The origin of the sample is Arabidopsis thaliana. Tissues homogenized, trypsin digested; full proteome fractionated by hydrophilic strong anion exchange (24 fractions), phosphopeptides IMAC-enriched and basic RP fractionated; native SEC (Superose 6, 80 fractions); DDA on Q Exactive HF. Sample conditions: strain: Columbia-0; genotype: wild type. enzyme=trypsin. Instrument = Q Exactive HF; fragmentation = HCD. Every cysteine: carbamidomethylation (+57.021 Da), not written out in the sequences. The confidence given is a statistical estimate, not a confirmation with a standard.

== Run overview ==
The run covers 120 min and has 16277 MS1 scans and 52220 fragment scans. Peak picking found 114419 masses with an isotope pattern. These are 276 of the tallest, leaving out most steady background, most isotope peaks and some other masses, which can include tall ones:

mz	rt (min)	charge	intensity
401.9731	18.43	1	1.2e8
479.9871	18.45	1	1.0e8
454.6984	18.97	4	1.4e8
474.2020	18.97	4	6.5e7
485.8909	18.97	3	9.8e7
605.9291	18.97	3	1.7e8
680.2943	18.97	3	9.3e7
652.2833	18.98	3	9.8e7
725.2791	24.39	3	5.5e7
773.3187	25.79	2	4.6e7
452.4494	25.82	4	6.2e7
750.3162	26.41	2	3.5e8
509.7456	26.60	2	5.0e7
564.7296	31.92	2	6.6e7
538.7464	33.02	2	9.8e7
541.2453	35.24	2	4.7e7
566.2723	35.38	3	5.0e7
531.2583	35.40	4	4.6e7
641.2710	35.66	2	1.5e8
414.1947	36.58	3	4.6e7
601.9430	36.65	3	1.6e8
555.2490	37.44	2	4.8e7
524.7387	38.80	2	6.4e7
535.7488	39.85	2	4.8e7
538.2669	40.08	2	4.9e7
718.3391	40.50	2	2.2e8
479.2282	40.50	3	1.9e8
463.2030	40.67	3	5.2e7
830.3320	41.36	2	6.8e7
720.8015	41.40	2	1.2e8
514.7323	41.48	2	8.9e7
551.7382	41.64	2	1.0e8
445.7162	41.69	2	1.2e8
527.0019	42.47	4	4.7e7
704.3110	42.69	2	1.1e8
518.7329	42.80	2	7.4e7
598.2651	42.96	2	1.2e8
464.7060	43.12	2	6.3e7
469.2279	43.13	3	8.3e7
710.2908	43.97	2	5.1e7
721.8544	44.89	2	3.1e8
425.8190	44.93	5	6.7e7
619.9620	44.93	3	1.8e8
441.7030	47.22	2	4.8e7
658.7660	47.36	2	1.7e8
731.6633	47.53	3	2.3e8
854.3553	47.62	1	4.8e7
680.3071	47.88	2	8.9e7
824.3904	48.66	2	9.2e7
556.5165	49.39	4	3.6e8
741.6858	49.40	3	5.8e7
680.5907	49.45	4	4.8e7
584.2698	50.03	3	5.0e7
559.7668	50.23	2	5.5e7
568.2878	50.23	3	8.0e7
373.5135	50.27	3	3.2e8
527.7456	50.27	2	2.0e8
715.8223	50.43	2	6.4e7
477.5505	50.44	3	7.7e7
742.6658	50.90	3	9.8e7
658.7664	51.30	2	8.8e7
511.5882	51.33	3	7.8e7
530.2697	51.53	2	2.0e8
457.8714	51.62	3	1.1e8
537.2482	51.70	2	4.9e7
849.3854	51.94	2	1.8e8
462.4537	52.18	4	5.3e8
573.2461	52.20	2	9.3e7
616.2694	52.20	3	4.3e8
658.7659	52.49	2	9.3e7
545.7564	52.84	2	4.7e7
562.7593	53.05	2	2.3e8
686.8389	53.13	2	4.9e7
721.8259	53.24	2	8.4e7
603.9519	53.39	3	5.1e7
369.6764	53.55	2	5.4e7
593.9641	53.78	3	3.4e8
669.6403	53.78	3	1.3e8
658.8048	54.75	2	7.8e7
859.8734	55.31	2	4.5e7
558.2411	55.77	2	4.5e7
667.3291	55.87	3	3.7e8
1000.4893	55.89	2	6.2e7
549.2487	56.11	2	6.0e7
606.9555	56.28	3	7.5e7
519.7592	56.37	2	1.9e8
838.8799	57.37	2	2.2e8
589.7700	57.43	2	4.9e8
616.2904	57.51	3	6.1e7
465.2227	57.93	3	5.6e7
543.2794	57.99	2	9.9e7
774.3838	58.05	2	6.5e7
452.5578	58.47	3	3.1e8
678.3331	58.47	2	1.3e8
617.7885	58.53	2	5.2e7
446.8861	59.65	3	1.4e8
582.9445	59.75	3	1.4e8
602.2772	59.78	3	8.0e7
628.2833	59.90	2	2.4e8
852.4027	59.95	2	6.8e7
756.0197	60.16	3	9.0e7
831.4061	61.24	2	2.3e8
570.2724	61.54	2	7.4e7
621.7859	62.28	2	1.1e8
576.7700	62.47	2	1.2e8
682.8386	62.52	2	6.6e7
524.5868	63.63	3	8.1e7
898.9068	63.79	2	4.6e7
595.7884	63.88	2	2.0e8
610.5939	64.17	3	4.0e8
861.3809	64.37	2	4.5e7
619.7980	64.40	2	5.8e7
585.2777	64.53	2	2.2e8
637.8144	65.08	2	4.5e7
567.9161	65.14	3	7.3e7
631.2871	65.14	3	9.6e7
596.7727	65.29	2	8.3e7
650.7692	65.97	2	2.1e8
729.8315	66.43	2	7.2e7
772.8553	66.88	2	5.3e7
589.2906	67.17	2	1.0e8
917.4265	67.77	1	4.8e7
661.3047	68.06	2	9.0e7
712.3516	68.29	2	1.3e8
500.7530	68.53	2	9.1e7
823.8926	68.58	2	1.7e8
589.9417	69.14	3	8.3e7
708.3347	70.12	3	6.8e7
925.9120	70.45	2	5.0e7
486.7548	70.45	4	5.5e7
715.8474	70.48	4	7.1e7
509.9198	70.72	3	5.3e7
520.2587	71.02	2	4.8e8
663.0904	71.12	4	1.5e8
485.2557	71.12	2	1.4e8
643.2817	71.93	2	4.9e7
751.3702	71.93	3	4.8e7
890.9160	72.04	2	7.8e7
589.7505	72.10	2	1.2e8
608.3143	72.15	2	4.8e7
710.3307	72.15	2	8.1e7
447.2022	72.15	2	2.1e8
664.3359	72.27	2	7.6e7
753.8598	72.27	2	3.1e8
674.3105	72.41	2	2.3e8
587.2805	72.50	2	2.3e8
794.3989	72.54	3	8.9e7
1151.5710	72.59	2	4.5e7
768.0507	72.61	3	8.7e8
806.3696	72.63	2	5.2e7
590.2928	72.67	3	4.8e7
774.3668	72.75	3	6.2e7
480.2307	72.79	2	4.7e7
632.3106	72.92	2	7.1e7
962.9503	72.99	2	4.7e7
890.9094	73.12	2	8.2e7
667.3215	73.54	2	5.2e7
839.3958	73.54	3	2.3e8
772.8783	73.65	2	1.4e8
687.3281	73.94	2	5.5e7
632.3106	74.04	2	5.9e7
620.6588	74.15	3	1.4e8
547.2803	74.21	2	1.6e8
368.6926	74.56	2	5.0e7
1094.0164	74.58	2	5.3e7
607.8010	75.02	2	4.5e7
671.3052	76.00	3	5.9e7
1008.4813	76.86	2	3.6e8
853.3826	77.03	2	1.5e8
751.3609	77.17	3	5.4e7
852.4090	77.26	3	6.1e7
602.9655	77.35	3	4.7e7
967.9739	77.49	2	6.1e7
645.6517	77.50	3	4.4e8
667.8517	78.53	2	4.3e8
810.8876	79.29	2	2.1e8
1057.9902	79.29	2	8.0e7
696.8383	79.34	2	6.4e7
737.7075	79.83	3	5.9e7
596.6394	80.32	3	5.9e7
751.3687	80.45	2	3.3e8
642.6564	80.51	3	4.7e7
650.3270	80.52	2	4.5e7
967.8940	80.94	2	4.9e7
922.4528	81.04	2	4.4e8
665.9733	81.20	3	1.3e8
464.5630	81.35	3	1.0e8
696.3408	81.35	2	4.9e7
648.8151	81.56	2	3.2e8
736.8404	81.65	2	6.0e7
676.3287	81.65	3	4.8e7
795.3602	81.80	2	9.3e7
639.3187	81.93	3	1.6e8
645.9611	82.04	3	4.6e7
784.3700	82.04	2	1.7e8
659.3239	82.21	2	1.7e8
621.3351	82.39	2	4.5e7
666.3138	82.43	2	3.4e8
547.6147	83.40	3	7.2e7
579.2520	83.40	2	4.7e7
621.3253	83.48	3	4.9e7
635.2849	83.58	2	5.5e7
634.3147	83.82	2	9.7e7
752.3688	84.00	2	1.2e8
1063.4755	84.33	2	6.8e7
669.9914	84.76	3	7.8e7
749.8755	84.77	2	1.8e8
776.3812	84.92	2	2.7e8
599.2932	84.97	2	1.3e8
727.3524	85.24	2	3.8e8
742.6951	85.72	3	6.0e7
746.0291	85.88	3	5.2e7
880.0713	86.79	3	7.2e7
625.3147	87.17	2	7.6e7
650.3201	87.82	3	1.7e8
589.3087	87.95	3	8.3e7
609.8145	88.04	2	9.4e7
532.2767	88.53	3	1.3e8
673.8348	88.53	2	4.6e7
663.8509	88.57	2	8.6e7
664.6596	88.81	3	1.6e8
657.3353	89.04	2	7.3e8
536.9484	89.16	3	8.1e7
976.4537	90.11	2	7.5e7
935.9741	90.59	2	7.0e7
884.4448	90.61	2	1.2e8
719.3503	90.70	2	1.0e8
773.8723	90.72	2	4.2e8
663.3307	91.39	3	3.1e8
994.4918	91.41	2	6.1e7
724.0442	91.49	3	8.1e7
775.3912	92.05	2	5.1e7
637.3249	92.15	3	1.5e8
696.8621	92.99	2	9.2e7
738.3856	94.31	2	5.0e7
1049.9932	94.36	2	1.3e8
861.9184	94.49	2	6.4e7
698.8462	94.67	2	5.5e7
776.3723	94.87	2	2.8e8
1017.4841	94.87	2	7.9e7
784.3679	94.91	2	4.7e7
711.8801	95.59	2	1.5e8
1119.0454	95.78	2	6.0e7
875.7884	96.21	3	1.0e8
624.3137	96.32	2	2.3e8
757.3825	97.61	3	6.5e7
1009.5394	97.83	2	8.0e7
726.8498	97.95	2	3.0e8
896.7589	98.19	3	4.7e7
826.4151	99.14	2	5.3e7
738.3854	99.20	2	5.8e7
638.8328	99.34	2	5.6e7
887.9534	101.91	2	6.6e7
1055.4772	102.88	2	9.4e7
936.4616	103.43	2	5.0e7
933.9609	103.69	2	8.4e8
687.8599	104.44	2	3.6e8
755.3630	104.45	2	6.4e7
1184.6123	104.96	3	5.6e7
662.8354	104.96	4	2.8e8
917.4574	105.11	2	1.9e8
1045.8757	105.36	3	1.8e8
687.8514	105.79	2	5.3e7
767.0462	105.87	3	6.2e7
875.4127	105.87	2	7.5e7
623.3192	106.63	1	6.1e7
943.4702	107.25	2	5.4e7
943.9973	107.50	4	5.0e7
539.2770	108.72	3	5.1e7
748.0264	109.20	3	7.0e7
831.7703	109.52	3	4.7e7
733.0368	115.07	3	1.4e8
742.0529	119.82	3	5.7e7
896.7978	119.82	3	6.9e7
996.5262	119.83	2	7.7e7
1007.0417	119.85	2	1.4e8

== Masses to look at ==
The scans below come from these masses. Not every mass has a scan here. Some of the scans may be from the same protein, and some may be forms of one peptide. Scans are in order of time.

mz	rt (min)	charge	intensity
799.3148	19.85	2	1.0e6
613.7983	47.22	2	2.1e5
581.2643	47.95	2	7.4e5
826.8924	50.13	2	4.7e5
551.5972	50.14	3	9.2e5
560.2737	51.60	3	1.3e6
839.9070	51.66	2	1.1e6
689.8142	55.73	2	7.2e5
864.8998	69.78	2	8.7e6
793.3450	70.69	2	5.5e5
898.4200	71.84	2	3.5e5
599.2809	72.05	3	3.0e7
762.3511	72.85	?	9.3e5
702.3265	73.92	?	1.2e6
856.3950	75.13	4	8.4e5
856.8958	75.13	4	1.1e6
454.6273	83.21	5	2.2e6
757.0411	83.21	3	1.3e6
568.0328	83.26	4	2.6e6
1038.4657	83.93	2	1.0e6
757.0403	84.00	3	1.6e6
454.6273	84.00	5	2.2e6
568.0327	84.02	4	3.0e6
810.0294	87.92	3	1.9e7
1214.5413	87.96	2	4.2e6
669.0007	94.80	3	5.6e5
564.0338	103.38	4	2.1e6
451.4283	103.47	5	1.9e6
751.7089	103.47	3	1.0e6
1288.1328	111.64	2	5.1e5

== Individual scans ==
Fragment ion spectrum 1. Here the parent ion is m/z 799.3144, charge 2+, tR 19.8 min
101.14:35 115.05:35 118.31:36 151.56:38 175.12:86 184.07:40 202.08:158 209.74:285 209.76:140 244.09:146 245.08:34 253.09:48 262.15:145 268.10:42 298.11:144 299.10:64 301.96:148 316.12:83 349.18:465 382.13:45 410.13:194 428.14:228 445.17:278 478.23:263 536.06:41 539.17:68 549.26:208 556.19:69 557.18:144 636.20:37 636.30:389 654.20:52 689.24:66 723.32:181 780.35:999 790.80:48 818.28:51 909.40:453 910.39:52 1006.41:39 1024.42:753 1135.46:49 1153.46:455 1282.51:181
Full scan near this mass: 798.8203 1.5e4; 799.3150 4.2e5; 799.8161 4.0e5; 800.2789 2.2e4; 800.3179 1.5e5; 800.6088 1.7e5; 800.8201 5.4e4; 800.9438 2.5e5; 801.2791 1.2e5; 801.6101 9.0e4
Peaks accounted for:
- b2, 115.05
- y1, 175.12
- b3-H2O, 184.07
- b3, 202.08
- int. NE, 244.09
- int. ED, 245.08
- y2, 262.15
- b4-H2O, 298.11
- b4-NH3, 299.10
- b4, 316.12
- y3, 349.18
- b5-NH3, 428.14
- b5, 445.17
- y4, 478.23
- y5, 549.26
- b6-NH3, 557.18
- y6, 636.30
- b7, 689.24
- y7, 723.32
- y8, 780.35
- prec-NH3(2+), 790.80
- b8, 818.28
- y9, 909.40
- y10-H2O, 1006.41
- y10, 1024.42
- y11-H2O, 1135.46
- y11, 1153.46
- y12, 1282.51
Candidates, best first:
  GGSNEEDEGSSAESSR, 99%
Source protein: hypothetical protein (AT9943_LOCUS1061, A0A7G2DQA1)

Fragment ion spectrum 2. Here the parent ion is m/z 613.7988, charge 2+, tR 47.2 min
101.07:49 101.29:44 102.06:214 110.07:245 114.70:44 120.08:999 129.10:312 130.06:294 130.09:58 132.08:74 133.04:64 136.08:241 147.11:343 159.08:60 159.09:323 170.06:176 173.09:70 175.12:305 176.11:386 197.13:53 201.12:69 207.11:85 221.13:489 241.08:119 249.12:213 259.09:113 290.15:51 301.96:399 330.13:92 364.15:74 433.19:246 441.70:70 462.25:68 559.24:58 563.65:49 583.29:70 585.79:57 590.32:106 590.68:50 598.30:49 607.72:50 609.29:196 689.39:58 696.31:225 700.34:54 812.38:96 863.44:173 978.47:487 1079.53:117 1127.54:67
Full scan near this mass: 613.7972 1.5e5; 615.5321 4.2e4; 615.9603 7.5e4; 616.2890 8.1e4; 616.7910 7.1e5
Peaks accounted for:
- Imm-Q, 101.07
- Imm-F, 120.08
- y1-H2O, 129.10
- y1-NH3, 130.09
- y1, 147.11
- a2, 221.13
- b2, 249.12
- b3, 364.15
- y4, 462.25
- y5, 590.32
- y6, 689.39
- y8, 863.44
- y9, 978.47
- y10, 1079.53
Candidates, best first:
  FTDSSVQSDIK, 99%
Source protein: Heat shock 70 kDa protein 3 (HSP70-3, O65719)

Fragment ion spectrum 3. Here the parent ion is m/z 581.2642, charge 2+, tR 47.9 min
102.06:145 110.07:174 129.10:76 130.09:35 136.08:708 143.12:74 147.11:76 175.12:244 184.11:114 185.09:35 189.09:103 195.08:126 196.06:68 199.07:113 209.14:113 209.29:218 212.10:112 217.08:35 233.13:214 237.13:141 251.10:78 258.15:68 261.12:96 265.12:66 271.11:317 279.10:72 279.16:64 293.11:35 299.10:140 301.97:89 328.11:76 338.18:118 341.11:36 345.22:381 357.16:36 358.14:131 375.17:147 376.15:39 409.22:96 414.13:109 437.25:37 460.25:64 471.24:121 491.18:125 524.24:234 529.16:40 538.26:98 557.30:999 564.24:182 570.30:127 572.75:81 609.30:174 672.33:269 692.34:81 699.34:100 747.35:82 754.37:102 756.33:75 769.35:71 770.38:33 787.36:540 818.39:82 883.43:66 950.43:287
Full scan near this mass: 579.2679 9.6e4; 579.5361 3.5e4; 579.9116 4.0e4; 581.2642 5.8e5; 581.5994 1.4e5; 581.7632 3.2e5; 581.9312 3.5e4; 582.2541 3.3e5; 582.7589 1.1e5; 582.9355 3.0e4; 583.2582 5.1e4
Peaks accounted for:
- Imm-Y, 136.08
- y1, 175.12
- a2, 184.11
- b2-NH3, 195.08
- b2, 212.10
- int. PY-CO, 233.13
- int. YD-CO, 251.10
- int. PY, 261.12
- int. YD, 279.10
- y5(2+), 279.16
- int. DDP, 328.11
- y3, 345.22
- b3-H2O, 357.16
- b3-NH3, 358.14
- b3, 375.17
- int. PYD, 376.15
- y4, 460.25
- int. PYDD, 491.18
- y9(2+), 524.24
- y5, 557.30
- prec-NH3(2+), 572.75
- y6, 672.33
- y7-H2O, 769.35
- y7, 787.36
- y8, 950.43
Candidates, best first:
  NPYDDPDGLR, 99%
Source protein: Calcium-dependent protein kinase 30 (CPK30, Q9SSF8)

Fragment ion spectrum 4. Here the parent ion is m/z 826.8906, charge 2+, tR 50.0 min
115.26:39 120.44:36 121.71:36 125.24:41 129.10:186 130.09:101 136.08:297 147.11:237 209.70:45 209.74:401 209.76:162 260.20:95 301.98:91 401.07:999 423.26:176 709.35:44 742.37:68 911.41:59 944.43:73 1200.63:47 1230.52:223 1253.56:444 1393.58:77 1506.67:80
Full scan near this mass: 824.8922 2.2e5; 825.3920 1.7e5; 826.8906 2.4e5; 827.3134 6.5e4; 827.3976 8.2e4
Peaks accounted for:
- y1-H2O, 129.10
- y1-NH3, 130.09
- Imm-Y, 136.08
- y1, 147.11
- y2, 260.20
- y3, 423.26
- y6, 709.35
- b6, 742.37
- y8, 911.41
- b8, 944.43
- b11, 1230.52
- b12, 1393.58
- b13, 1506.67
Candidates, best first:
  LRVEEDSDNGDYLK, 90%
Source protein: hypothetical protein (AT9943_LOCUS1061, A0A7G2DQA1)

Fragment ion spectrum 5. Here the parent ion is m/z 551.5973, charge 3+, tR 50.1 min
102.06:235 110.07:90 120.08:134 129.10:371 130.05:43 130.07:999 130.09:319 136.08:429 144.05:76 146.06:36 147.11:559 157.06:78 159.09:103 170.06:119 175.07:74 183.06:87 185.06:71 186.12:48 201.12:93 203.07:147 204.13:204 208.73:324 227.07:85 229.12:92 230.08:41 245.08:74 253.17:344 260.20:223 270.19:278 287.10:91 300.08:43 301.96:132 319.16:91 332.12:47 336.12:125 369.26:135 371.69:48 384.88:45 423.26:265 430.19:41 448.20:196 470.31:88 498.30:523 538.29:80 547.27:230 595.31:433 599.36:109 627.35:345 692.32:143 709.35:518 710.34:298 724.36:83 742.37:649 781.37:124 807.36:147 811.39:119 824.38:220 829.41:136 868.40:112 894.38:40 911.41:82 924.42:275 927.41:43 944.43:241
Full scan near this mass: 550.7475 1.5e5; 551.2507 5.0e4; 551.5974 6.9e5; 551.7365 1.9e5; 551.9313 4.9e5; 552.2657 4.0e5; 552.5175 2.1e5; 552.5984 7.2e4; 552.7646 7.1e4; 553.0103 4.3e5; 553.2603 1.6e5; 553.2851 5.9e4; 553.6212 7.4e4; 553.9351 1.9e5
Same neutral mass as scan 4, at another charge and at about the same time. Recurring here: scan 4's b6, b8, y1, y2, y3, y6 and y8.
Peaks accounted for:
- Imm-E, 102.06
- y1-H2O, 129.10
- y1-NH3, 130.09
- Imm-Y, 136.08
- y1, 147.11
- int. DS-CO, 175.07
- int. DS-H2O, 185.06
- int. VE-CO, 201.12
- int. DS, 203.07
- int. ED-H2O, 227.07
- int. VE, 229.12
- int. DN, 230.08
- int. ED, 245.08
- b2-NH3, 253.17
- y2, 260.20
- b2, 270.19
- int. DNG, 287.10
- int. GDY, 336.12
- b3, 369.26
- b6(2+), 371.69
- y3, 423.26
- a4, 470.31
- b4, 498.30
- y4, 538.29
- y5, 595.31
- b5, 627.35
- y6-NH3, 692.32
- y6, 709.35
- b6-H2O, 724.36
- b6, 742.37
- y7-NH3, 807.36
- b7-H2O, 811.39
- y7, 824.38
- b7, 829.41
- y8-NH3, 894.38
- y8, 911.41
- b8-NH3, 927.41
- b8, 944.43
Candidates, best first:
  LRVEEDSDNGDYLK, 99%
Source protein: hypothetical protein (AT9943_LOCUS1061, A0A7G2DQA1)

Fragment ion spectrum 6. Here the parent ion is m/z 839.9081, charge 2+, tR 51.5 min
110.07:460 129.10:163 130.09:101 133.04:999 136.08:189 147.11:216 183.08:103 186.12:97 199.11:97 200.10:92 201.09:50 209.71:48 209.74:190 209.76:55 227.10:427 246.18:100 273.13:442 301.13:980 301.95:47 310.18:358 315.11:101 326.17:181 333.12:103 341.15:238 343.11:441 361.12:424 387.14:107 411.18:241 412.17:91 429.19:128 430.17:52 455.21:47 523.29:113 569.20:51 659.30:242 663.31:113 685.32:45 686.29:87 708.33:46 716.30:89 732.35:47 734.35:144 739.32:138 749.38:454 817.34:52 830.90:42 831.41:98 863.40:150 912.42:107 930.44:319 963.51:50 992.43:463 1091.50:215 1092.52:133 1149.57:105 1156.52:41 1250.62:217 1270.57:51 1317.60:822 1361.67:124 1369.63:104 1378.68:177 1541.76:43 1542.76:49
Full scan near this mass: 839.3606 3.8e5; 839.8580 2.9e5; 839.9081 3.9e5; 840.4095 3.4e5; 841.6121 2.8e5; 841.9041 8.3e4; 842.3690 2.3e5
Peaks accounted for:
- Imm-H, 110.07
- y1-H2O, 129.10
- y1-NH3, 130.09
- Imm-Y, 136.08
- y1, 147.11
- int. PE-CO, 199.11
- int. PE, 227.10
- a2, 273.13
- b2, 301.13
- y2, 310.18
- int. PEN, 341.15
- b3-H2O, 411.18
- b3-NH3, 412.17
- b3, 429.19
- y4, 523.29
- b12(2+), 685.32
- b6, 716.30
- y6-NH3, 732.35
- y6, 749.38
- b7, 817.34
- prec-H2O(2+), 830.90
- prec-NH3(2+), 831.41
- b8-H2O, 912.42
- b8, 930.44
- y8, 963.51
- y10, 1149.57
- b10, 1156.52
- y11, 1250.62
- b11, 1270.57
- y12-NH3, 1361.67
- b12, 1369.63
- y12, 1378.68
- y13, 1541.76
- y13 M+1, 1542.76
Candidates, best first:
  HYQTGETLPENVYK, 99%
Source protein: Probable cytosolic oligopeptidase A (CYOP, Q949P2)

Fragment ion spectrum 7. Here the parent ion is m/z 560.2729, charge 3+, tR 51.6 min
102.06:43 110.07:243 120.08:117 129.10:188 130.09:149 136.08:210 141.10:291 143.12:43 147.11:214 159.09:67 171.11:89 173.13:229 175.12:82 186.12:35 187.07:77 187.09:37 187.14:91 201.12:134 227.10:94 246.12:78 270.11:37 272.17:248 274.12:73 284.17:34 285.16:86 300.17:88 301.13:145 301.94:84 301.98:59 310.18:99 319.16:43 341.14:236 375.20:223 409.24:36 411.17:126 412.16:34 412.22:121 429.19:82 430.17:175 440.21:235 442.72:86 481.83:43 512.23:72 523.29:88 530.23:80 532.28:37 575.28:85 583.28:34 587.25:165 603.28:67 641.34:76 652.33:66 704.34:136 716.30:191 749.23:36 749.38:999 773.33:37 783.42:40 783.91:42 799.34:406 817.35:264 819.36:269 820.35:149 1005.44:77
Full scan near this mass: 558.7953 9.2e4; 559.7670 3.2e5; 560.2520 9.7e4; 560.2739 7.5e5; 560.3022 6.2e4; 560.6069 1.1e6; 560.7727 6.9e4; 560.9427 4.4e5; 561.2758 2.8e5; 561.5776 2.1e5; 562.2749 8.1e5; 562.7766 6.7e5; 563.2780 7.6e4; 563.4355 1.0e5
Same neutral mass as scan 6, at another charge and at about the same time. Recurring here: scan 6's b2, b3, b6, b7, y1, y2, y4 and y6.
Peaks accounted for:
- Imm-E, 102.06
- Imm-H, 110.07
- y1-H2O, 129.10
- y1-NH3, 130.09
- Imm-Y, 136.08
- y1, 147.11
- int. GE, 187.07
- int. PE, 227.10
- b2, 301.13
- y2, 310.18
- int. PEN, 341.14
- y6(2+), 375.20
- y3, 409.24
- b3-H2O, 411.17
- b3-NH3, 412.16
- b3, 429.19
- int. PENV, 440.21
- b4-H2O, 512.23
- y4, 523.29
- b4, 530.23
- b5, 587.25
- int. PENVY, 603.28
- y5, 652.33
- b6, 716.30
- y6, 749.38
- b7-H2O, 799.34
- b7, 817.35
Candidates, best first:
  HYQTGETLPENVYK, 99%
Source protein: Probable cytosolic oligopeptidase A (CYOP, Q949P2)

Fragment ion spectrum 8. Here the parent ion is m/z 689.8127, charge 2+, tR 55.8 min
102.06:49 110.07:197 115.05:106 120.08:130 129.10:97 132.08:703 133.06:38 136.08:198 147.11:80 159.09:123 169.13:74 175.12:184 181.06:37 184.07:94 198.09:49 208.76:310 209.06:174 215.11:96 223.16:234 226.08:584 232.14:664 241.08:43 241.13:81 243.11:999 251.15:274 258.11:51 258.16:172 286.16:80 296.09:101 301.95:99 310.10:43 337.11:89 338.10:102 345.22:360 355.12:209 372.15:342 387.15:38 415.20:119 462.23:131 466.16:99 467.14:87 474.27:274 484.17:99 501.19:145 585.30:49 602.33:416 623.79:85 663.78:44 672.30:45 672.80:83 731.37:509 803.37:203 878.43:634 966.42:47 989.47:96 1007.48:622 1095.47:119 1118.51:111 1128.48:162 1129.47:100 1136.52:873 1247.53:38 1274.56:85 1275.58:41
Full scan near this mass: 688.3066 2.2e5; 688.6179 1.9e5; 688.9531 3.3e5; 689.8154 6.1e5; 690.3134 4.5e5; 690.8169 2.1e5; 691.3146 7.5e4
Peaks accounted for:
- Imm-E, 102.06
- Imm-F, 120.08
- y1, 175.12
- a2, 215.11
- b2-NH3, 226.08
- y2, 232.14
- b2, 243.11
- int. QE, 258.11
- y3, 345.22
- b3-NH3, 355.12
- b3, 372.15
- y4, 474.27
- b4-NH3, 484.17
- b4, 501.19
- y5-NH3, 585.30
- y5, 602.33
- y10-H2O(2+), 623.79
- y6, 731.37
- y7, 878.43
- y8-H2O, 989.47
- y8, 1007.48
- y9-H2O, 1118.51
- y9, 1136.52
Candidates, best first:
  NQEEFEQEIGR, 99%
Source protein: hypothetical protein (AT9943_LOCUS1061, A0A7G2DQA1)

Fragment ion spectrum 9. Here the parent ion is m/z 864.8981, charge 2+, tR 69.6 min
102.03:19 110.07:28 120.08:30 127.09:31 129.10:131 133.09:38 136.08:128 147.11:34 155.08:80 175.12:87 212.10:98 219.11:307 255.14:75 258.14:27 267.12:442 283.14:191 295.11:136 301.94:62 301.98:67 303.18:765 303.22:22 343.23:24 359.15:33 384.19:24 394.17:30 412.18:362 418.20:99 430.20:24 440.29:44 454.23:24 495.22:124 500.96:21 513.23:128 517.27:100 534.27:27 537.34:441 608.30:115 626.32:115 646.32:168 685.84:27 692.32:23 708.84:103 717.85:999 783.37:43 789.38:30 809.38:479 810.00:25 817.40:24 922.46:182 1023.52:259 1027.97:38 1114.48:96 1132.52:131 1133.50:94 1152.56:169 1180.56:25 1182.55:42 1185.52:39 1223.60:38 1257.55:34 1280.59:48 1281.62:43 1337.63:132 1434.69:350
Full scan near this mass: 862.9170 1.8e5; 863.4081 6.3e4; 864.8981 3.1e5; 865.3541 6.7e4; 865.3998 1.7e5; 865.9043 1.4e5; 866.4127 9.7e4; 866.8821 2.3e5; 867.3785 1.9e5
Peaks accounted for:
- int. PG-CO, 127.09
- Imm-Y, 136.08
- int. PG, 155.08
- y1, 175.12
- int. PGG, 212.10
- a2, 267.12
- int. PGGA, 283.14
- b2, 295.11
- y2, 303.18
- int. GAET, 359.15
- int. PGGAE, 412.18
- y3, 418.20
- int. PGGAET, 513.23
- y4, 517.27
- y5, 646.32
- y13-H2O(2+), 708.84
- y13(2+), 717.85
- y14(2+), 783.37
- y6, 809.38
- y7, 922.46
- y8, 1023.52
- y9, 1152.56
- y10, 1223.60
- y12, 1337.63
- y13, 1434.69
Candidates, best first:
  YMPGGAETIYEVDQR, 99%
Source protein: Probable cytosolic oligopeptidase A (CYOP, Q949P2)
Likely also present: TKDELTEEESLSGKDYLDPPPVK, 3+, precursor 864.10. Ions: y1 147.11, y3 343.23, y4 440.29, y5 537.34, b7 817.40

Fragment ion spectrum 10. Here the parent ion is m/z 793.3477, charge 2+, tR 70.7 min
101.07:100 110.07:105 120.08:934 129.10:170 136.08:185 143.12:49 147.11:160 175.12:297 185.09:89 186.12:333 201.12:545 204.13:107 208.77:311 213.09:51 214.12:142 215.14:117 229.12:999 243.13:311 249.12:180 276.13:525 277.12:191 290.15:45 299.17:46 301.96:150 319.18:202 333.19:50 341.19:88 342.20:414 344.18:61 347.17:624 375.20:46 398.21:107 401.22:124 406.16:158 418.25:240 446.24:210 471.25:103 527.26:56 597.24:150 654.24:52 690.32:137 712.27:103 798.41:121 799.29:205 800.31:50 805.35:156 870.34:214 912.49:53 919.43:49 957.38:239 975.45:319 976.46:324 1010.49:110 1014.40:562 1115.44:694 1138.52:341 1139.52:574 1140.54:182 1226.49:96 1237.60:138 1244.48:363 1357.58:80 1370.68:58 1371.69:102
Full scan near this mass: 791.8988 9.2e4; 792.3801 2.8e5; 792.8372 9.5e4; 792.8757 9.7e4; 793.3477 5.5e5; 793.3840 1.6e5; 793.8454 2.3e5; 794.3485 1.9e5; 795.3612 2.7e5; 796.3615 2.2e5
Peaks accounted for:
- Imm-F, 120.08
- y1, 175.12
- a2, 201.12
- int. LE-CO, 215.14
- b2, 229.12
- int. LE, 243.13
- y2, 290.15
- b3, 342.20
- int. LET, 344.18
- b4, 471.25
- y4, 597.24
- y5, 712.27
- y7, 870.34
- y9, 1014.40
- y10, 1115.44
- y11-H2O, 1226.49
- y11, 1244.48
Candidates, best first:
  DLLETGSASDCFDR, 99%
Source protein: hypothetical protein (AT9943_LOCUS1061, A0A7G2DQA1)
Likely also present: AGFAVYGIDYEGHGK, 2+, precursor 792.38. Ions: y1 147.11, y2 204.13, b3 276.13, y3 341.19, b4 347.17, y4 398.21, b5 446.24, y5 527.26, y6 690.32, y7 805.35, y9 975.45, y10 1138.52

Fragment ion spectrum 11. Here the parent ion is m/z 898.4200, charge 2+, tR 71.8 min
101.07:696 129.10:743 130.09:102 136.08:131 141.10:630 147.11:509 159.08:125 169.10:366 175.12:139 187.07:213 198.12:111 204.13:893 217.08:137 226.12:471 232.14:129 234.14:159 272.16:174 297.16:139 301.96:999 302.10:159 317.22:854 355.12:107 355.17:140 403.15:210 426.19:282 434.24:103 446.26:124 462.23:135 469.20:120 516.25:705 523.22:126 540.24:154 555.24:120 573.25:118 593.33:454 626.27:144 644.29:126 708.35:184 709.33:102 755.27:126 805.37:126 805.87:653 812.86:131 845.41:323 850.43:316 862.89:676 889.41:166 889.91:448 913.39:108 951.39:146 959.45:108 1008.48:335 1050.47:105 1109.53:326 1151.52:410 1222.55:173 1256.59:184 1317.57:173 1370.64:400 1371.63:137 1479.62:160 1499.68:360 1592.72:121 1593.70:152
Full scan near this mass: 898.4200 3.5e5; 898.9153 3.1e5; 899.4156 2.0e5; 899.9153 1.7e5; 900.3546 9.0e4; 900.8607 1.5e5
Peaks accounted for:
- Imm-Q, 101.07
- y1-H2O, 129.10
- y1-NH3, 130.09
- Imm-Y, 136.08
- a2, 141.10
- y1, 147.11
- b2, 169.10
- int. PQ-CO, 198.12
- y2, 204.13
- int. PQ, 226.12
- b3, 297.16
- y3, 317.22
- b4, 426.19
- y4, 446.26
- int. PQEN, 469.20
- b5-NH3, 523.22
- b5, 540.24
- y5, 593.33
- y6, 708.35
- y13-H2O(2+), 805.37
- y13-NH3(2+), 805.87
- y7, 845.41
- y14(2+), 862.89
- prec-H2O(2+), 889.41
- prec-NH3(2+), 889.91
- y8, 1008.48
- y9, 1109.53
- y10, 1256.59
- y11, 1370.64
- b12, 1479.62
- y12, 1499.68
- b13, 1592.72
Candidates, best first:
  APQENFTYHDFELGK, 99%
Source protein: 3-phosphoinositide-dependent protein kinase 2 (PDPK2, Q4V3C8)

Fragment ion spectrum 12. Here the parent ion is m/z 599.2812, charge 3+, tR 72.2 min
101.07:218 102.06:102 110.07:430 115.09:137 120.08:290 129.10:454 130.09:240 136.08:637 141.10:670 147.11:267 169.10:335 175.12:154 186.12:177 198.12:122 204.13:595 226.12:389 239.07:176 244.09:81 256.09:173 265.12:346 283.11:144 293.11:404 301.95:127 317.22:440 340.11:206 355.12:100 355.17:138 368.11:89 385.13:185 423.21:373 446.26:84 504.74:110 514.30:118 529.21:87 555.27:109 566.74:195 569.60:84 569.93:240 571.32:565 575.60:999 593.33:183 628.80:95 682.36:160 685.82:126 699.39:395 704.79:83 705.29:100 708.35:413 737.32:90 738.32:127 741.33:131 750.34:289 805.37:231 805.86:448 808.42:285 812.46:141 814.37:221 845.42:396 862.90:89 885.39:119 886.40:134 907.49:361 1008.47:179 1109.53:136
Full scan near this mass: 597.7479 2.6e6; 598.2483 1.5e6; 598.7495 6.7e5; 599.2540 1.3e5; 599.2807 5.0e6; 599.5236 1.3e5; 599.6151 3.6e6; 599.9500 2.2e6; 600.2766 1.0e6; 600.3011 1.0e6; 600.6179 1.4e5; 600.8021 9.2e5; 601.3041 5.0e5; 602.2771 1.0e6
The same neutral mass as scan 11, at another charge and at about the same time. The peaks in common include that scan's y3, y4, y5, y6, y7, y8, y9 and y14(2+).
Peaks accounted for:
- Imm-Q, 101.07
- Imm-E, 102.06
- Imm-H, 110.07
- Imm-F, 120.08
- y1-H2O, 129.10
- y1-NH3, 130.09
- Imm-Y, 136.08
- a2, 141.10
- y1, 147.11
- b2, 169.10
- y2-H2O, 186.12
- int. PQ-CO, 198.12
- y2, 204.13
- int. PQ, 226.12
- int. EN, 244.09
- int. TY, 265.12
- y3, 317.22
- y7(2+), 423.21
- y4, 446.26
- y8(2+), 504.74
- int. HDFE, 529.21
- y9(2+), 555.27
- y14(3+), 575.60
- y5, 593.33
- y10(2+), 628.80
- y11(2+), 685.82
- y6, 708.35
- y12-H2O(2+), 741.33
- y12(2+), 750.34
- y13-H2O(2+), 805.37
- y13-NH3(2+), 805.86
- y13(2+), 814.37
- y7, 845.42
- y14(2+), 862.90
- y8, 1008.47
- y9, 1109.53
Candidates, best first:
  APQENFTYHDFELGK, 99%
Source protein: 3-phosphoinositide-dependent protein kinase 2 (PDPK2, Q4V3C8)

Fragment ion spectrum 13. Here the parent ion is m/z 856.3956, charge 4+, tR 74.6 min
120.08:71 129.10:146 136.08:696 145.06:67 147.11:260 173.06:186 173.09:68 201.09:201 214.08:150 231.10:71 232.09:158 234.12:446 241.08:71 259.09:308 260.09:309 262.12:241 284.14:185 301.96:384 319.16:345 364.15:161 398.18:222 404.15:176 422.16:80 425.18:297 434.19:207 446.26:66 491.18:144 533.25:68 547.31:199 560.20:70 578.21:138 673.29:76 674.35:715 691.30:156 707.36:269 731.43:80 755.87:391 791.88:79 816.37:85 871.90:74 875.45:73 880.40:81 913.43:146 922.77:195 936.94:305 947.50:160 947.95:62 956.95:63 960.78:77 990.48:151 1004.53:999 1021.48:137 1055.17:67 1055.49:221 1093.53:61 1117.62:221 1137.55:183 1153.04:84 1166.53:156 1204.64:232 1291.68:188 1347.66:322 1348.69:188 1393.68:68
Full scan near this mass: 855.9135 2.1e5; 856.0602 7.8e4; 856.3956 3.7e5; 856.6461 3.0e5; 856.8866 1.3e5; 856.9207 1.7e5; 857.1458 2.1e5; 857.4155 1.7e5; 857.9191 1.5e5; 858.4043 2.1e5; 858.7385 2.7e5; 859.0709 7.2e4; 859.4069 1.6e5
Peaks accounted for:
- a2, 145.06
- b2, 173.06
- a3, 232.09
- b3, 260.09
- y7, 707.36
- y16(2+), 816.37
- y17-NH3(2+), 871.90
- y17(2+), 880.40
- y27(3+), 922.77
- y18(2+), 936.94
- y28(3+), 960.78
- y20-NH3(2+), 1021.48
- y30(3+), 1055.17
- y11, 1093.53
- y23(2+), 1166.53
Candidates, best first:
  DGSPWNPTHVGDTSVLQNDGHN(+0.98)GLSESSGSITR, 65%
  DGSPWNPTHVGDTSVLQN(+0.98)DGHNGLSESSGSITR, 15%
Same sequence; the site is what is uncertain.
Source protein: 3-phosphoinositide-dependent protein kinase 2 (PDPK2, Q4V3C8), if the peptide is right

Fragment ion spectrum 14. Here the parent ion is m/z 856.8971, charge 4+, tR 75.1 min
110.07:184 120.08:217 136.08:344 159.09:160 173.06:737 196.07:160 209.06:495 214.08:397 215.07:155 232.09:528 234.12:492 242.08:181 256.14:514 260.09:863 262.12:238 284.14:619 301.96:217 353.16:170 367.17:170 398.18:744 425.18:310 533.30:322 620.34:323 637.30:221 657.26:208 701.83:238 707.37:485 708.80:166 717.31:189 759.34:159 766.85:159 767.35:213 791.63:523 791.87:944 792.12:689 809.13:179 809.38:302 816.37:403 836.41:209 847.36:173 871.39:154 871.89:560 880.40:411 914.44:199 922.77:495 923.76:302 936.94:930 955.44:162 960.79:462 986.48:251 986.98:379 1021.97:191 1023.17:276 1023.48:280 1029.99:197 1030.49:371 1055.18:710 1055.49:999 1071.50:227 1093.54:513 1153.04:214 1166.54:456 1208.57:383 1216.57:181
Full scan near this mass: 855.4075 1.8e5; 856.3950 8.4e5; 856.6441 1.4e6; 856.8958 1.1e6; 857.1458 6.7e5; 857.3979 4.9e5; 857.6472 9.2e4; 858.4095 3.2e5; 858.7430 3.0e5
Peaks accounted for:
- Imm-H, 110.07
- Imm-W, 159.09
- b2, 173.06
- a3, 232.09
- b3-H2O, 242.08
- int. PW-CO, 256.14
- b3, 260.09
- int. PW, 284.14
- int. PWN, 398.18
- y5, 533.30
- y6, 620.34
- b6, 657.26
- y14(2+), 701.83
- y7, 707.37
- b14-H2O(2+), 717.31
- y15(2+), 759.34
- b15-H2O(2+), 766.85
- b15-NH3(2+), 767.35
- y30(4+), 791.63
- y30(4+) M+1, 791.87
- y30(4+) M+2, 792.12
- y16(2+), 816.37
- y8, 836.41
- y17-H2O(2+), 871.39
- y17-NH3(2+), 871.89
- y17(2+), 880.40
- y27(3+), 922.77
- y18(2+), 936.94
- y28(3+), 960.79
- y19(2+), 986.48
- y19(2+) M+1, 986.98
- y20(2+), 1029.99
- y20(2+) M+1, 1030.49
- y30(3+), 1055.18
- y21-H2O(2+), 1071.50
- y11, 1093.54
- y23(2+), 1166.54
- y12, 1208.57
Candidates, best first:
  DGSPWNPTHVGDTSVLQNDGHN(+0.98)GLSESSGSITR with an M+2 precursor, 90%
Source protein: 3-phosphoinositide-dependent protein kinase 2 (PDPK2, Q4V3C8)

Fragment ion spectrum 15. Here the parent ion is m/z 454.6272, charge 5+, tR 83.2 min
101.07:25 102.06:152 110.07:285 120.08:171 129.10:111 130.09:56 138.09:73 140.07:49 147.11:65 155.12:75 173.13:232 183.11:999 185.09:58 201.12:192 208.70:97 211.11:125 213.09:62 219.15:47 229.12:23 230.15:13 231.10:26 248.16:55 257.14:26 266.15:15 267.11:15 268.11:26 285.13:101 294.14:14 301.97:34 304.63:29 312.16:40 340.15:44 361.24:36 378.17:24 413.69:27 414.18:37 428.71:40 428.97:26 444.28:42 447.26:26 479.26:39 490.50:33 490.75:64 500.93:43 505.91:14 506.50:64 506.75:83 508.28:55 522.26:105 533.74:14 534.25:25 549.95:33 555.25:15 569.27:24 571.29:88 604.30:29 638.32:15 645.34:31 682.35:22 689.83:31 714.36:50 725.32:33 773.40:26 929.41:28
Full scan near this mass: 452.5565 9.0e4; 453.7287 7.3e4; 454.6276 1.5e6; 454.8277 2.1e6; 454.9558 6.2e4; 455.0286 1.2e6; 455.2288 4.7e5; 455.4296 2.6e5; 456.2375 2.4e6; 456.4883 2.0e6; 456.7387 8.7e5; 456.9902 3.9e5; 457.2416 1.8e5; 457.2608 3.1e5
Peaks accounted for:
- Imm-Q, 101.07
- a1, 102.06
- Imm-H, 110.07
- Imm-F, 120.08
- y1-H2O, 129.10
- y1-NH3, 130.09
- y1, 147.11
- a2, 201.12
- b2-H2O, 211.11
- b2, 229.12
- y2-H2O, 230.15
- y2, 248.16
- b3-H2O, 340.15
- y3, 361.24
- y4-CH4SO, 444.28
- y8-CH4SO(2+), 447.26
- y8(2+), 479.26
- y4, 508.28
- y13(3+), 522.26
- y14(3+), 571.29
- y15(3+), 604.30
- y5, 645.34
- y12(2+), 714.36
- y6, 773.40
Candidates, best first:
  EVETVFHEFGHALQHM(+15.99)LTK, 99%
Source protein: Probable cytosolic oligopeptidase A (CYOP, Q949P2) (or a close relative)

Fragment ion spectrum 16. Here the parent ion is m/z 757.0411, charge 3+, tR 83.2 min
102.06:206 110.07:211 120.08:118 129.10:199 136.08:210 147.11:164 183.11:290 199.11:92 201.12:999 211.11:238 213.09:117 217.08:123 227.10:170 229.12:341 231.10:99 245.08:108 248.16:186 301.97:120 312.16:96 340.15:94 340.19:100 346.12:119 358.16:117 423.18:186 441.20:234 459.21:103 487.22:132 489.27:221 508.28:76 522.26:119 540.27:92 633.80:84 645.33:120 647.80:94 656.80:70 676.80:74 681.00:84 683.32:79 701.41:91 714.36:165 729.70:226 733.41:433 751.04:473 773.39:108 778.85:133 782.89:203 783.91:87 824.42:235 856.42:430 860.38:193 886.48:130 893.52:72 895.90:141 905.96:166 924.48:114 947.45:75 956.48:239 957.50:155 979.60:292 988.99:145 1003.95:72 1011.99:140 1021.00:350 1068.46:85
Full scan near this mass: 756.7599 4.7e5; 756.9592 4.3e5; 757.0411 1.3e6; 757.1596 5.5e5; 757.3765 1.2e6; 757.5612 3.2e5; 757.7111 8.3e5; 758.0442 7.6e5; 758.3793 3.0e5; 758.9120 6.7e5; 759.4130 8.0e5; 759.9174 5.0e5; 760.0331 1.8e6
Same neutral mass as scan 15, in a different charge state and at about the same time. The peaks in common include scan 15's b2, y1, y2, y4, y5, y6 and y12(2+).
Peaks accounted for:
- a1, 102.06
- Imm-H, 110.07
- Imm-F, 120.08
- y1-H2O, 129.10
- y1, 147.11
- a2, 201.12
- b2-H2O, 211.11
- int. ET-H2O, 213.09
- b2, 229.12
- int. ET, 231.10
- y2, 248.16
- b3-H2O, 340.15
- b3, 358.16
- b4-H2O, 441.20
- b4, 459.21
- y4, 508.28
- b5-H2O, 540.27
- y5, 645.33
- b11-H2O(2+), 647.80
- b11(2+), 656.80
- y17(3+), 681.00
- b12-H2O(2+), 683.32
- y12(2+), 714.36
- prec-H2O(3+), 751.04
- y6, 773.39
- y13(2+), 782.89
- y14-CH4SO(2+), 824.42
- y14(2+), 856.42
- y7, 886.48
- y8-CH4SO, 893.52
- y15(2+), 905.96
- y16-CH4SO(2+), 924.48
- y16(2+), 956.48
- y17-H2O(2+), 1011.99
- y17(2+), 1021.00
Candidates, best first:
  EVETVFHEFGHALQHM(+15.99)LTK, 99%
Source protein: Probable cytosolic oligopeptidase A (CYOP, Q949P2) (or a close relative)

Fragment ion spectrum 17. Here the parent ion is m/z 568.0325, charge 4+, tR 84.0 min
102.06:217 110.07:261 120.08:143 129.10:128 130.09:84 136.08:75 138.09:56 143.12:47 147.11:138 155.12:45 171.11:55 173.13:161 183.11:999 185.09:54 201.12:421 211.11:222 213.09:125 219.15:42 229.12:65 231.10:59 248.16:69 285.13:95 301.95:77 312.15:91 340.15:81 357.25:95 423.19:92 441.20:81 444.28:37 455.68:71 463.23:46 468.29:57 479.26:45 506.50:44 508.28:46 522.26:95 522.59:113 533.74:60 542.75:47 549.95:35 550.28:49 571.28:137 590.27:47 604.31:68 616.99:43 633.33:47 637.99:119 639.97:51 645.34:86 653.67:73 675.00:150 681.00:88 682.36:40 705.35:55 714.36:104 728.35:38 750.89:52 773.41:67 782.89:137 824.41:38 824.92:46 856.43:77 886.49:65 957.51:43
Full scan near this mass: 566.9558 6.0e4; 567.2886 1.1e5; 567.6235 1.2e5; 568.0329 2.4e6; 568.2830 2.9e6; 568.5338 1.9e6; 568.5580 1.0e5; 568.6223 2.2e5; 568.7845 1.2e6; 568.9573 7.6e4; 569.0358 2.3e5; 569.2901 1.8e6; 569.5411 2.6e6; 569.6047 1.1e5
The same neutral mass as scan 16, at another charge. Recurring here: that scan's y4, y5, y6, y7, y12(2+), y13(2+), y14(2+) and y17(3+).
Peaks accounted for:
- a1, 102.06
- Imm-H, 110.07
- Imm-F, 120.08
- y1-H2O, 129.10
- y1-NH3, 130.09
- y1, 147.11
- a2, 201.12
- b2-H2O, 211.11
- int. ET-H2O, 213.09
- b2, 229.12
- int. ET, 231.10
- y2, 248.16
- int. FH, 285.13
- b3-H2O, 340.15
- b4-H2O, 441.20
- y4-CH4SO, 444.28
- y8(2+), 479.26
- y4, 508.28
- y13(3+), 522.26
- y13(3+) M+1, 522.59
- y14(3+), 571.28
- y15(3+), 604.31
- y16(3+), 637.99
- y5, 645.34
- y17(3+), 681.00
- y12-CH4SO(2+), 682.36
- b6, 705.35
- y12(2+), 714.36
- y13-CH4SO(2+), 750.89
- y6, 773.41
- y13(2+), 782.89
- y14(2+), 856.43
- y7, 886.49
- y8, 957.51
Candidates, best first:
  EVETVFHEFGHALQHM(+15.99)LTK, 99%
Source protein: Probable cytosolic oligopeptidase A (CYOP, Q949P2) (or a close relative)

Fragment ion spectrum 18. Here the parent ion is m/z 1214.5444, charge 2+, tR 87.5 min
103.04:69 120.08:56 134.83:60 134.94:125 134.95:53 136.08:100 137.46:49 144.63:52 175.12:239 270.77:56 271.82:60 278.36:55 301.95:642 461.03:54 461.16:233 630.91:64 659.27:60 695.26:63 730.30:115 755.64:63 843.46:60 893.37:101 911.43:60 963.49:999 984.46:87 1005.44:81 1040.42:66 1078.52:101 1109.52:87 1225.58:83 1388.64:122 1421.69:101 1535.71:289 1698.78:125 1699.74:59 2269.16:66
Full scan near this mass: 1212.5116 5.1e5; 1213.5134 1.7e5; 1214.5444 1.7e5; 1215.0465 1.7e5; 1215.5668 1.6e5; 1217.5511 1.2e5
Peaks accounted for:
- Imm-F, 120.08
- Imm-Y, 136.08
- b5, 461.16
- b7, 659.27
- b8, 730.30
- b9, 893.37
- y8, 963.49
- y16(2+), 984.46
- b10, 1040.42
- y9, 1078.52
- y10, 1225.58
- y11, 1388.64
- y12, 1535.71
- y13, 1698.78
Candidates, best first:
  DSSGNPTAYFYFDPYSRPSEK, 90%
Source protein: Probable cytosolic oligopeptidase A (CYOP, Q949P2)

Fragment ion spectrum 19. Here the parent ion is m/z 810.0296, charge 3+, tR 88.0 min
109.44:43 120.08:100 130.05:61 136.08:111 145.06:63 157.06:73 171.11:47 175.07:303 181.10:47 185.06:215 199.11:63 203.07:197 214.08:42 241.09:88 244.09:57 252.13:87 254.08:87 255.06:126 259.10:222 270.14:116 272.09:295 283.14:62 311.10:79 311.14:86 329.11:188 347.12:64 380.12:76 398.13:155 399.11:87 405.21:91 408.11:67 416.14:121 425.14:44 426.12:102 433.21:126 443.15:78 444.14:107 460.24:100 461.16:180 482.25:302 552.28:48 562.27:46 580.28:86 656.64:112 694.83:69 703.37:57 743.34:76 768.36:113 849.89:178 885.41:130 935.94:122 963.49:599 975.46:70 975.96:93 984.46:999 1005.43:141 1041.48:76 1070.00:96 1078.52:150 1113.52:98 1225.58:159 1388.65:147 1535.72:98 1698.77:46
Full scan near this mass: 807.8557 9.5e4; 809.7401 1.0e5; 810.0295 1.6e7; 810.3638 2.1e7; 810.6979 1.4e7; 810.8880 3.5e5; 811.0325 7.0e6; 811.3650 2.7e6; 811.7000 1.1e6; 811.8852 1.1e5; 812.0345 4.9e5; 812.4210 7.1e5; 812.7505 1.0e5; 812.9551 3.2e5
The same neutral mass as scan 18, at another charge. The peaks in common include scan 18's b5, y8, y9, y10, y11, y12, y13 and y16(2+).
Peaks accounted for:
- Imm-F, 120.08
- Imm-Y, 136.08
- int. SG, 145.06
- int. PT-CO, 171.11
- a2, 175.07
- int. PT-H2O, 181.10
- b2-H2O, 185.06
- int. PT, 199.11
- b2, 203.07
- int. SGN-H2O, 241.09
- int. PTA-H2O, 252.13
- int. SGN, 259.10
- int. PTA, 270.14
- b3-H2O, 272.09
- int. YF-CO, 283.14
- int. YF, 311.14
- b4-H2O, 329.11
- b4, 347.12
- int. PTAY, 433.21
- b5-H2O, 443.15
- b5-NH3, 444.14
- y4, 460.24
- b5, 461.16
- y8(2+), 482.25
- int. PTAYF, 580.28
- y11(2+), 694.83
- y6, 703.37
- int. PTAYFY, 743.34
- y12(2+), 768.36
- y13(2+), 849.89
- y14(2+), 885.41
- y15(2+), 935.94
- y8, 963.49
- y16-H2O(2+), 975.46
- y16-H2O(2+) M+1, 975.96
- y16(2+), 984.46
- y17(2+), 1041.48
- y18(2+), 1070.00
- y9, 1078.52
- y19(2+), 1113.52
- y10, 1225.58
- y11, 1388.65
- y12, 1535.72
- y13, 1698.77
Candidates, best first:
  DSSGNPTAYFYFDPYSRPSEK, 99%
Source protein: Probable cytosolic oligopeptidase A (CYOP, Q949P2)

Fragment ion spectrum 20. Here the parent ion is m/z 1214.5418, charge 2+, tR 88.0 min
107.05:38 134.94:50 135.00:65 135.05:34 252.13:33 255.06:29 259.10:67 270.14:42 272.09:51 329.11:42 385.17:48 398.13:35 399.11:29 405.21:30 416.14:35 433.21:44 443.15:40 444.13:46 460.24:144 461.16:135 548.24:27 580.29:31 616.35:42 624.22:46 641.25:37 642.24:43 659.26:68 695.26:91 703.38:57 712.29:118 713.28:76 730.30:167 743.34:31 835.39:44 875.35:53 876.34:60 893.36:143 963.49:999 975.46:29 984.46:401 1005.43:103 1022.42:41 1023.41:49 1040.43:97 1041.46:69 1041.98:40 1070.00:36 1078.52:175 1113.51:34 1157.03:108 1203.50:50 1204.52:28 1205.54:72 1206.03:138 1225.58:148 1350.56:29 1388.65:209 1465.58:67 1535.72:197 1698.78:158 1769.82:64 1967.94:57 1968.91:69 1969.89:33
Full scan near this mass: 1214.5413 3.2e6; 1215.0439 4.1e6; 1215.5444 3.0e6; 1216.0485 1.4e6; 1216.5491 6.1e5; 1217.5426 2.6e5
Same neutral mass as scan 19, in a different charge state and at about the same time. Shared peaks include that scan's y9, y10, y11, y12, y13, y16(2+), y18(2+) and y19(2+).
Peaks accounted for:
- int. PTA-H2O, 252.13
- int. SGN, 259.10
- int. PTA, 270.14
- b3-H2O, 272.09
- b4-H2O, 329.11
- int. PTAY, 433.21
- b5-H2O, 443.15
- b5-NH3, 444.13
- y4, 460.24
- b5, 461.16
- y5, 616.35
- b7-H2O, 641.25
- b7-NH3, 642.24
- b7, 659.26
- y6, 703.38
- b8-H2O, 712.29
- b8-NH3, 713.28
- b8, 730.30
- int. PTAYFY, 743.34
- b9-H2O, 875.35
- b9-NH3, 876.34
- b9, 893.36
- y8, 963.49
- y16-H2O(2+), 975.46
- y16(2+), 984.46
- b10-H2O, 1022.42
- b10-NH3, 1023.41
- b10, 1040.43
- y18(2+), 1070.00
- y9, 1078.52
- y19(2+), 1113.51
- y20(2+), 1157.03
- b11, 1203.50
- prec-H2O(2+), 1205.54
- prec-NH3(2+), 1206.03
- y10, 1225.58
- b12, 1350.56
- y11, 1388.65
- b13, 1465.58
- y12, 1535.72
- y13, 1698.78
- y14, 1769.82
Candidates, best first:
  DSSGNPTAYFYFDPYSRPSEK, 99%
Source protein: Probable cytosolic oligopeptidase A (CYOP, Q949P2)

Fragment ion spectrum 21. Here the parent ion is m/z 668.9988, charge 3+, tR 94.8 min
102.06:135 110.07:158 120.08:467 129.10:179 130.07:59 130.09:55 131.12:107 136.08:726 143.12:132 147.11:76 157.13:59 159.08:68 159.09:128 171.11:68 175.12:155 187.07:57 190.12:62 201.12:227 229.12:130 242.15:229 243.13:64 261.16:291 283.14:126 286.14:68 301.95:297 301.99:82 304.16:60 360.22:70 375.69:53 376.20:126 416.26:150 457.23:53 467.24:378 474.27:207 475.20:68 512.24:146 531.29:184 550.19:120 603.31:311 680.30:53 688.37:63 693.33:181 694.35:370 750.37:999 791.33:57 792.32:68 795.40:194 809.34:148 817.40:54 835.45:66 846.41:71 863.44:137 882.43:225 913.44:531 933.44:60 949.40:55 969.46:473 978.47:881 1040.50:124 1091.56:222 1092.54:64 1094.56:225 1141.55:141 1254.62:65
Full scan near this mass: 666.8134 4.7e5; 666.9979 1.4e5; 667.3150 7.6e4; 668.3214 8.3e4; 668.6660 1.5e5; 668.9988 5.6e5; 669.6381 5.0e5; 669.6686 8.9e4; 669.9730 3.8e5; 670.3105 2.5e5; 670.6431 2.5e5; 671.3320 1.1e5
Peaks accounted for:
- Imm-E, 102.06
- Imm-F, 120.08
- y1-H2O, 129.10
- y1-NH3, 130.09
- Imm-Y, 136.08
- int. GI-CO, 143.12
- y1, 147.11
- int. EG-CO, 159.08
- int. GI, 171.11
- int. EG, 187.07
- int. ID-CO, 201.12
- int. ID, 229.12
- y3, 261.16
- int. GID, 286.14
- y4, 360.22
- b6(2+), 375.69
- y8(2+), 457.23
- b3, 467.24
- y5, 474.27
- int. PEGID, 512.24
- y6, 603.31
- b5, 693.33
- a7, 835.45
- b7-NH3, 846.41
- b7, 863.44
- y8, 913.44
- b8, 978.47
- b9, 1091.56
- y10, 1141.55
- b10, 1254.62
Candidates, best first:
  RYFPEGIDIYFENVGGK with an M+1 precursor, 99%
Source protein: Allyl alcohol dehydrogenase, putative (At1g26320, Q9C677)

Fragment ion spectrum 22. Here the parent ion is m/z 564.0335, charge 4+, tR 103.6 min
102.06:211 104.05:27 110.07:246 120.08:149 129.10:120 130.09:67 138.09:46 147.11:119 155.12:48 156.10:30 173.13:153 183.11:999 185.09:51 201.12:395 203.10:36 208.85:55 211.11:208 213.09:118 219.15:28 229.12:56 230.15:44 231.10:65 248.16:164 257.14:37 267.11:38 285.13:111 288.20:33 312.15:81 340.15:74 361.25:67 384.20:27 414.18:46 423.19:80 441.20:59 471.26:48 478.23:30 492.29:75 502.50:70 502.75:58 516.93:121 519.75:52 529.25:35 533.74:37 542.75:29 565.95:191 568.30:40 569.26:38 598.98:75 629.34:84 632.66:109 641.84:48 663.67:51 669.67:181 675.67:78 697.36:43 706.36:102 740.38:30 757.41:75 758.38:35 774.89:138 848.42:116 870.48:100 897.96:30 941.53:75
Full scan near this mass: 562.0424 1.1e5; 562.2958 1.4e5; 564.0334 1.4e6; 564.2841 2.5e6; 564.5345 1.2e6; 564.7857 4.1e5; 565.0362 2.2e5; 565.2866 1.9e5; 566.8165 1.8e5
Compared with scan 15, this peptide measures about 15.99 Da lighter. The peaks in common include that scan's b2, y1, y2 and y3. Moved by the same mass, divided by the ion's charge: scan 15's y4 to 492.29, y5 to 629.34, y6 to 757.41, y8(2+) to 471.26, y12(2+) to 706.36.
Peaks accounted for:
- a1, 102.06
- Imm-M, 104.05
- Imm-H, 110.07
- Imm-F, 120.08
- y1-H2O, 129.10
- y1-NH3, 130.09
- y1, 147.11
- a2, 201.12
- int. ET-CO, 203.10
- b2-H2O, 211.11
- int. ET-H2O, 213.09
- b2, 229.12
- y2-H2O, 230.15
- int. ET, 231.10
- y2, 248.16
- int. FH-CO, 257.14
- int. HE, 267.11
- int. FH, 285.13
- b3-H2O, 340.15
- y3, 361.25
- int. VFH, 384.20
- int. FHE, 414.18
- b4-H2O, 441.20
- y8(2+), 471.26
- y4, 492.29
- y13(3+), 516.93
- y14(3+), 565.95
- y10(2+), 568.30
- y15(3+), 598.98
- y5, 629.34
- y16(3+), 632.66
- y11(2+), 641.84
- y17(3+), 675.67
- y12-H2O(2+), 697.36
- y12(2+), 706.36
- y6-NH3, 740.38
- y6, 757.41
- y13(2+), 774.89
- y14(2+), 848.42
- y7, 870.48
- y15(2+), 897.96
- y8, 941.53
Candidates, best first:
  EVETVFHEFGHALQHMLTK, 99%
Source protein: Probable cytosolic oligopeptidase A (CYOP, Q949P2) (or a close relative)

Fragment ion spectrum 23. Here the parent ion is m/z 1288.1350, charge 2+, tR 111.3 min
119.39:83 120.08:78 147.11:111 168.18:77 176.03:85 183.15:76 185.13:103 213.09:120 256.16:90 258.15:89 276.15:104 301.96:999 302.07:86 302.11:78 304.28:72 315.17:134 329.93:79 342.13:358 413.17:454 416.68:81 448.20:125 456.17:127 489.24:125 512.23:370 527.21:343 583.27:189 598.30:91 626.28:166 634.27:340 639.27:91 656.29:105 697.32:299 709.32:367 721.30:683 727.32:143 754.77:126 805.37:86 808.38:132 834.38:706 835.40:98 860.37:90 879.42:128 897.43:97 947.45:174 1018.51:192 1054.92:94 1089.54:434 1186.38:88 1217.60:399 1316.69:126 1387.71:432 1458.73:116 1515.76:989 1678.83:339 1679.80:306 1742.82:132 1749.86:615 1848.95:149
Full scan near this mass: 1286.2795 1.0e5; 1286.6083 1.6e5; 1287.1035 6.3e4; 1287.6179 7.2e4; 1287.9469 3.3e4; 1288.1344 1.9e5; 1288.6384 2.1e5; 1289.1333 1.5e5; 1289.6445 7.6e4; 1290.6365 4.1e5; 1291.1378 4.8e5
Peaks accounted for:
- y1, 147.11
- int. AI, 185.13
- int. PD, 213.09
- int. AAI, 256.16
- y2-H2O, 258.15
- y2, 276.15
- b3, 315.17
- int. PDE, 342.13
- int. PDEA, 413.17
- y4, 448.20
- int. NPDE, 456.17
- int. PDEAV, 512.23
- int. PDEAVA, 583.27
- y6, 634.27
- b6-NH3, 639.27
- b6, 656.29
- b7-H2O, 709.32
- y7, 721.30
- b7, 727.32
- b8-H2O, 808.38
- y8, 834.38
- b9-H2O, 879.42
- b9, 897.43
- y10, 1018.51
- y11, 1089.54
- y12, 1217.60
- y14, 1387.71
- y15, 1458.73
- y16, 1515.76
- y17, 1678.83
- y18, 1749.86
- y19, 1848.95
Candidates, best first:
  SINPDEAVAYGAAVQAAILSGEGN(+0.98)EK, 98%
Source protein: Heat shock 70 kDa protein 3 (HSP70-3, O65719) (or a close relative)

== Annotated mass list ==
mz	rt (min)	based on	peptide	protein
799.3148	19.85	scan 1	GGSNEEDEGSSAESSR	hypothetical protein (A0A7G2DQA1)
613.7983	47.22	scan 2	FTDSSVQSDIK	HSP70-3
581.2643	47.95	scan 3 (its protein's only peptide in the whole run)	NPYDDPDGLR	CPK30 (rests on one peptide)
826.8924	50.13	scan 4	LRVEEDSDNGDYLK	hypothetical protein (A0A7G2DQA1)
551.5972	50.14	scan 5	LRVEEDSDNGDYLK	hypothetical protein (A0A7G2DQA1)
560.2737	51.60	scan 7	HYQTGETLPENVYK	CYOP
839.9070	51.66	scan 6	HYQTGETLPENVYK	CYOP
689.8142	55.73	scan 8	NQEEFEQEIGR	hypothetical protein (A0A7G2DQA1)
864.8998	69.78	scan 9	YMPGGAETIYEVDQR	CYOP
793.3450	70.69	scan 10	DLLETGSASDCFDR	hypothetical protein (A0A7G2DQA1)
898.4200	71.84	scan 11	APQENFTYHDFELGK	PDPK2
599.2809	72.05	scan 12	APQENFTYHDFELGK	PDPK2
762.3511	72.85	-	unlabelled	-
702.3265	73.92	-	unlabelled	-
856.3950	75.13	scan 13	DGSPWNPTHVGDTSVLQNDGHN(+0.98)GLSESSGSITR (uncertain)	PDPK2, if the peptide is right
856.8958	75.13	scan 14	DGSPWNPTHVGDTSVLQNDGHN(+0.98)GLSESSGSITR with an M+2 precursor	PDPK2
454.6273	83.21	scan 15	EVETVFHEFGHALQHM(+15.99)LTK	CYOP (or a close relative)
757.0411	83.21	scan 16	EVETVFHEFGHALQHM(+15.99)LTK	CYOP (or a close relative)
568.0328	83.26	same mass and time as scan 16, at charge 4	EVETVFHEFGHALQHM(+15.99)LTK	CYOP (or a close relative)
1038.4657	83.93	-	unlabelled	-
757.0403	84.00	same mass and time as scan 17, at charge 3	EVETVFHEFGHALQHM(+15.99)LTK	CYOP (or a close relative)
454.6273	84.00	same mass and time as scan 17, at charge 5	EVETVFHEFGHALQHM(+15.99)LTK	CYOP (or a close relative)
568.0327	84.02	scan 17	EVETVFHEFGHALQHM(+15.99)LTK	CYOP (or a close relative)
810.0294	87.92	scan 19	DSSGNPTAYFYFDPYSRPSEK	CYOP
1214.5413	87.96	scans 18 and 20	DSSGNPTAYFYFDPYSRPSEK	CYOP
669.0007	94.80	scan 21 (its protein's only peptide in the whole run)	RYFPEGIDIYFENVGGK with an M+1 precursor	Allyl alcohol dehydrogenase, putative (Q9C677) (rests on one peptide)
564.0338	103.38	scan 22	EVETVFHEFGHALQHMLTK	CYOP (or a close relative)
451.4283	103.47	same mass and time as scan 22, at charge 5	EVETVFHEFGHALQHMLTK	CYOP (or a close relative)
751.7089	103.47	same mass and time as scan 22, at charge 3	EVETVFHEFGHALQHMLTK	CYOP (or a close relative)
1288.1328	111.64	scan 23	SINPDEAVAYGAAVQAAILSGEGN(+0.98)EK	HSP70-3 (or a close relative)

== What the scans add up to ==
- Scans 1, 4, 5, 8 and 10: 4 peptides of hypothetical protein (AT9943_LOCUS1061, A0A7G2DQA1). These scans cover residues 22-35, 38-53, 987-997 and 1178-1191 of its 1238 residues.
- Scans 2 and 23: 2 peptides of Heat shock 70 kDa protein 3 (HSP70-3, O65719). These scans cover residues 81-91 and 368-393 of its 649 residues. 1 of the peptides could also come from a close relative.
- Scans 6, 7, 9, 15, 16, 17, 18, 19, 20 and 22: 4 peptides of Probable cytosolic oligopeptidase A (CYOP, Q949P2). These scans cover residues 408-428, 477-495, 535-548 and 579-593 of its 701 residues. 1 of the peptides could also come from a close relative.
- Scans 11, 12 and 14: 2 peptides of 3-phosphoinositide-dependent protein kinase 2 (PDPK2, Q4V3C8). These scans cover residues 35-49 and 342-374 of its 486 residues. Scan 13 may belong here too.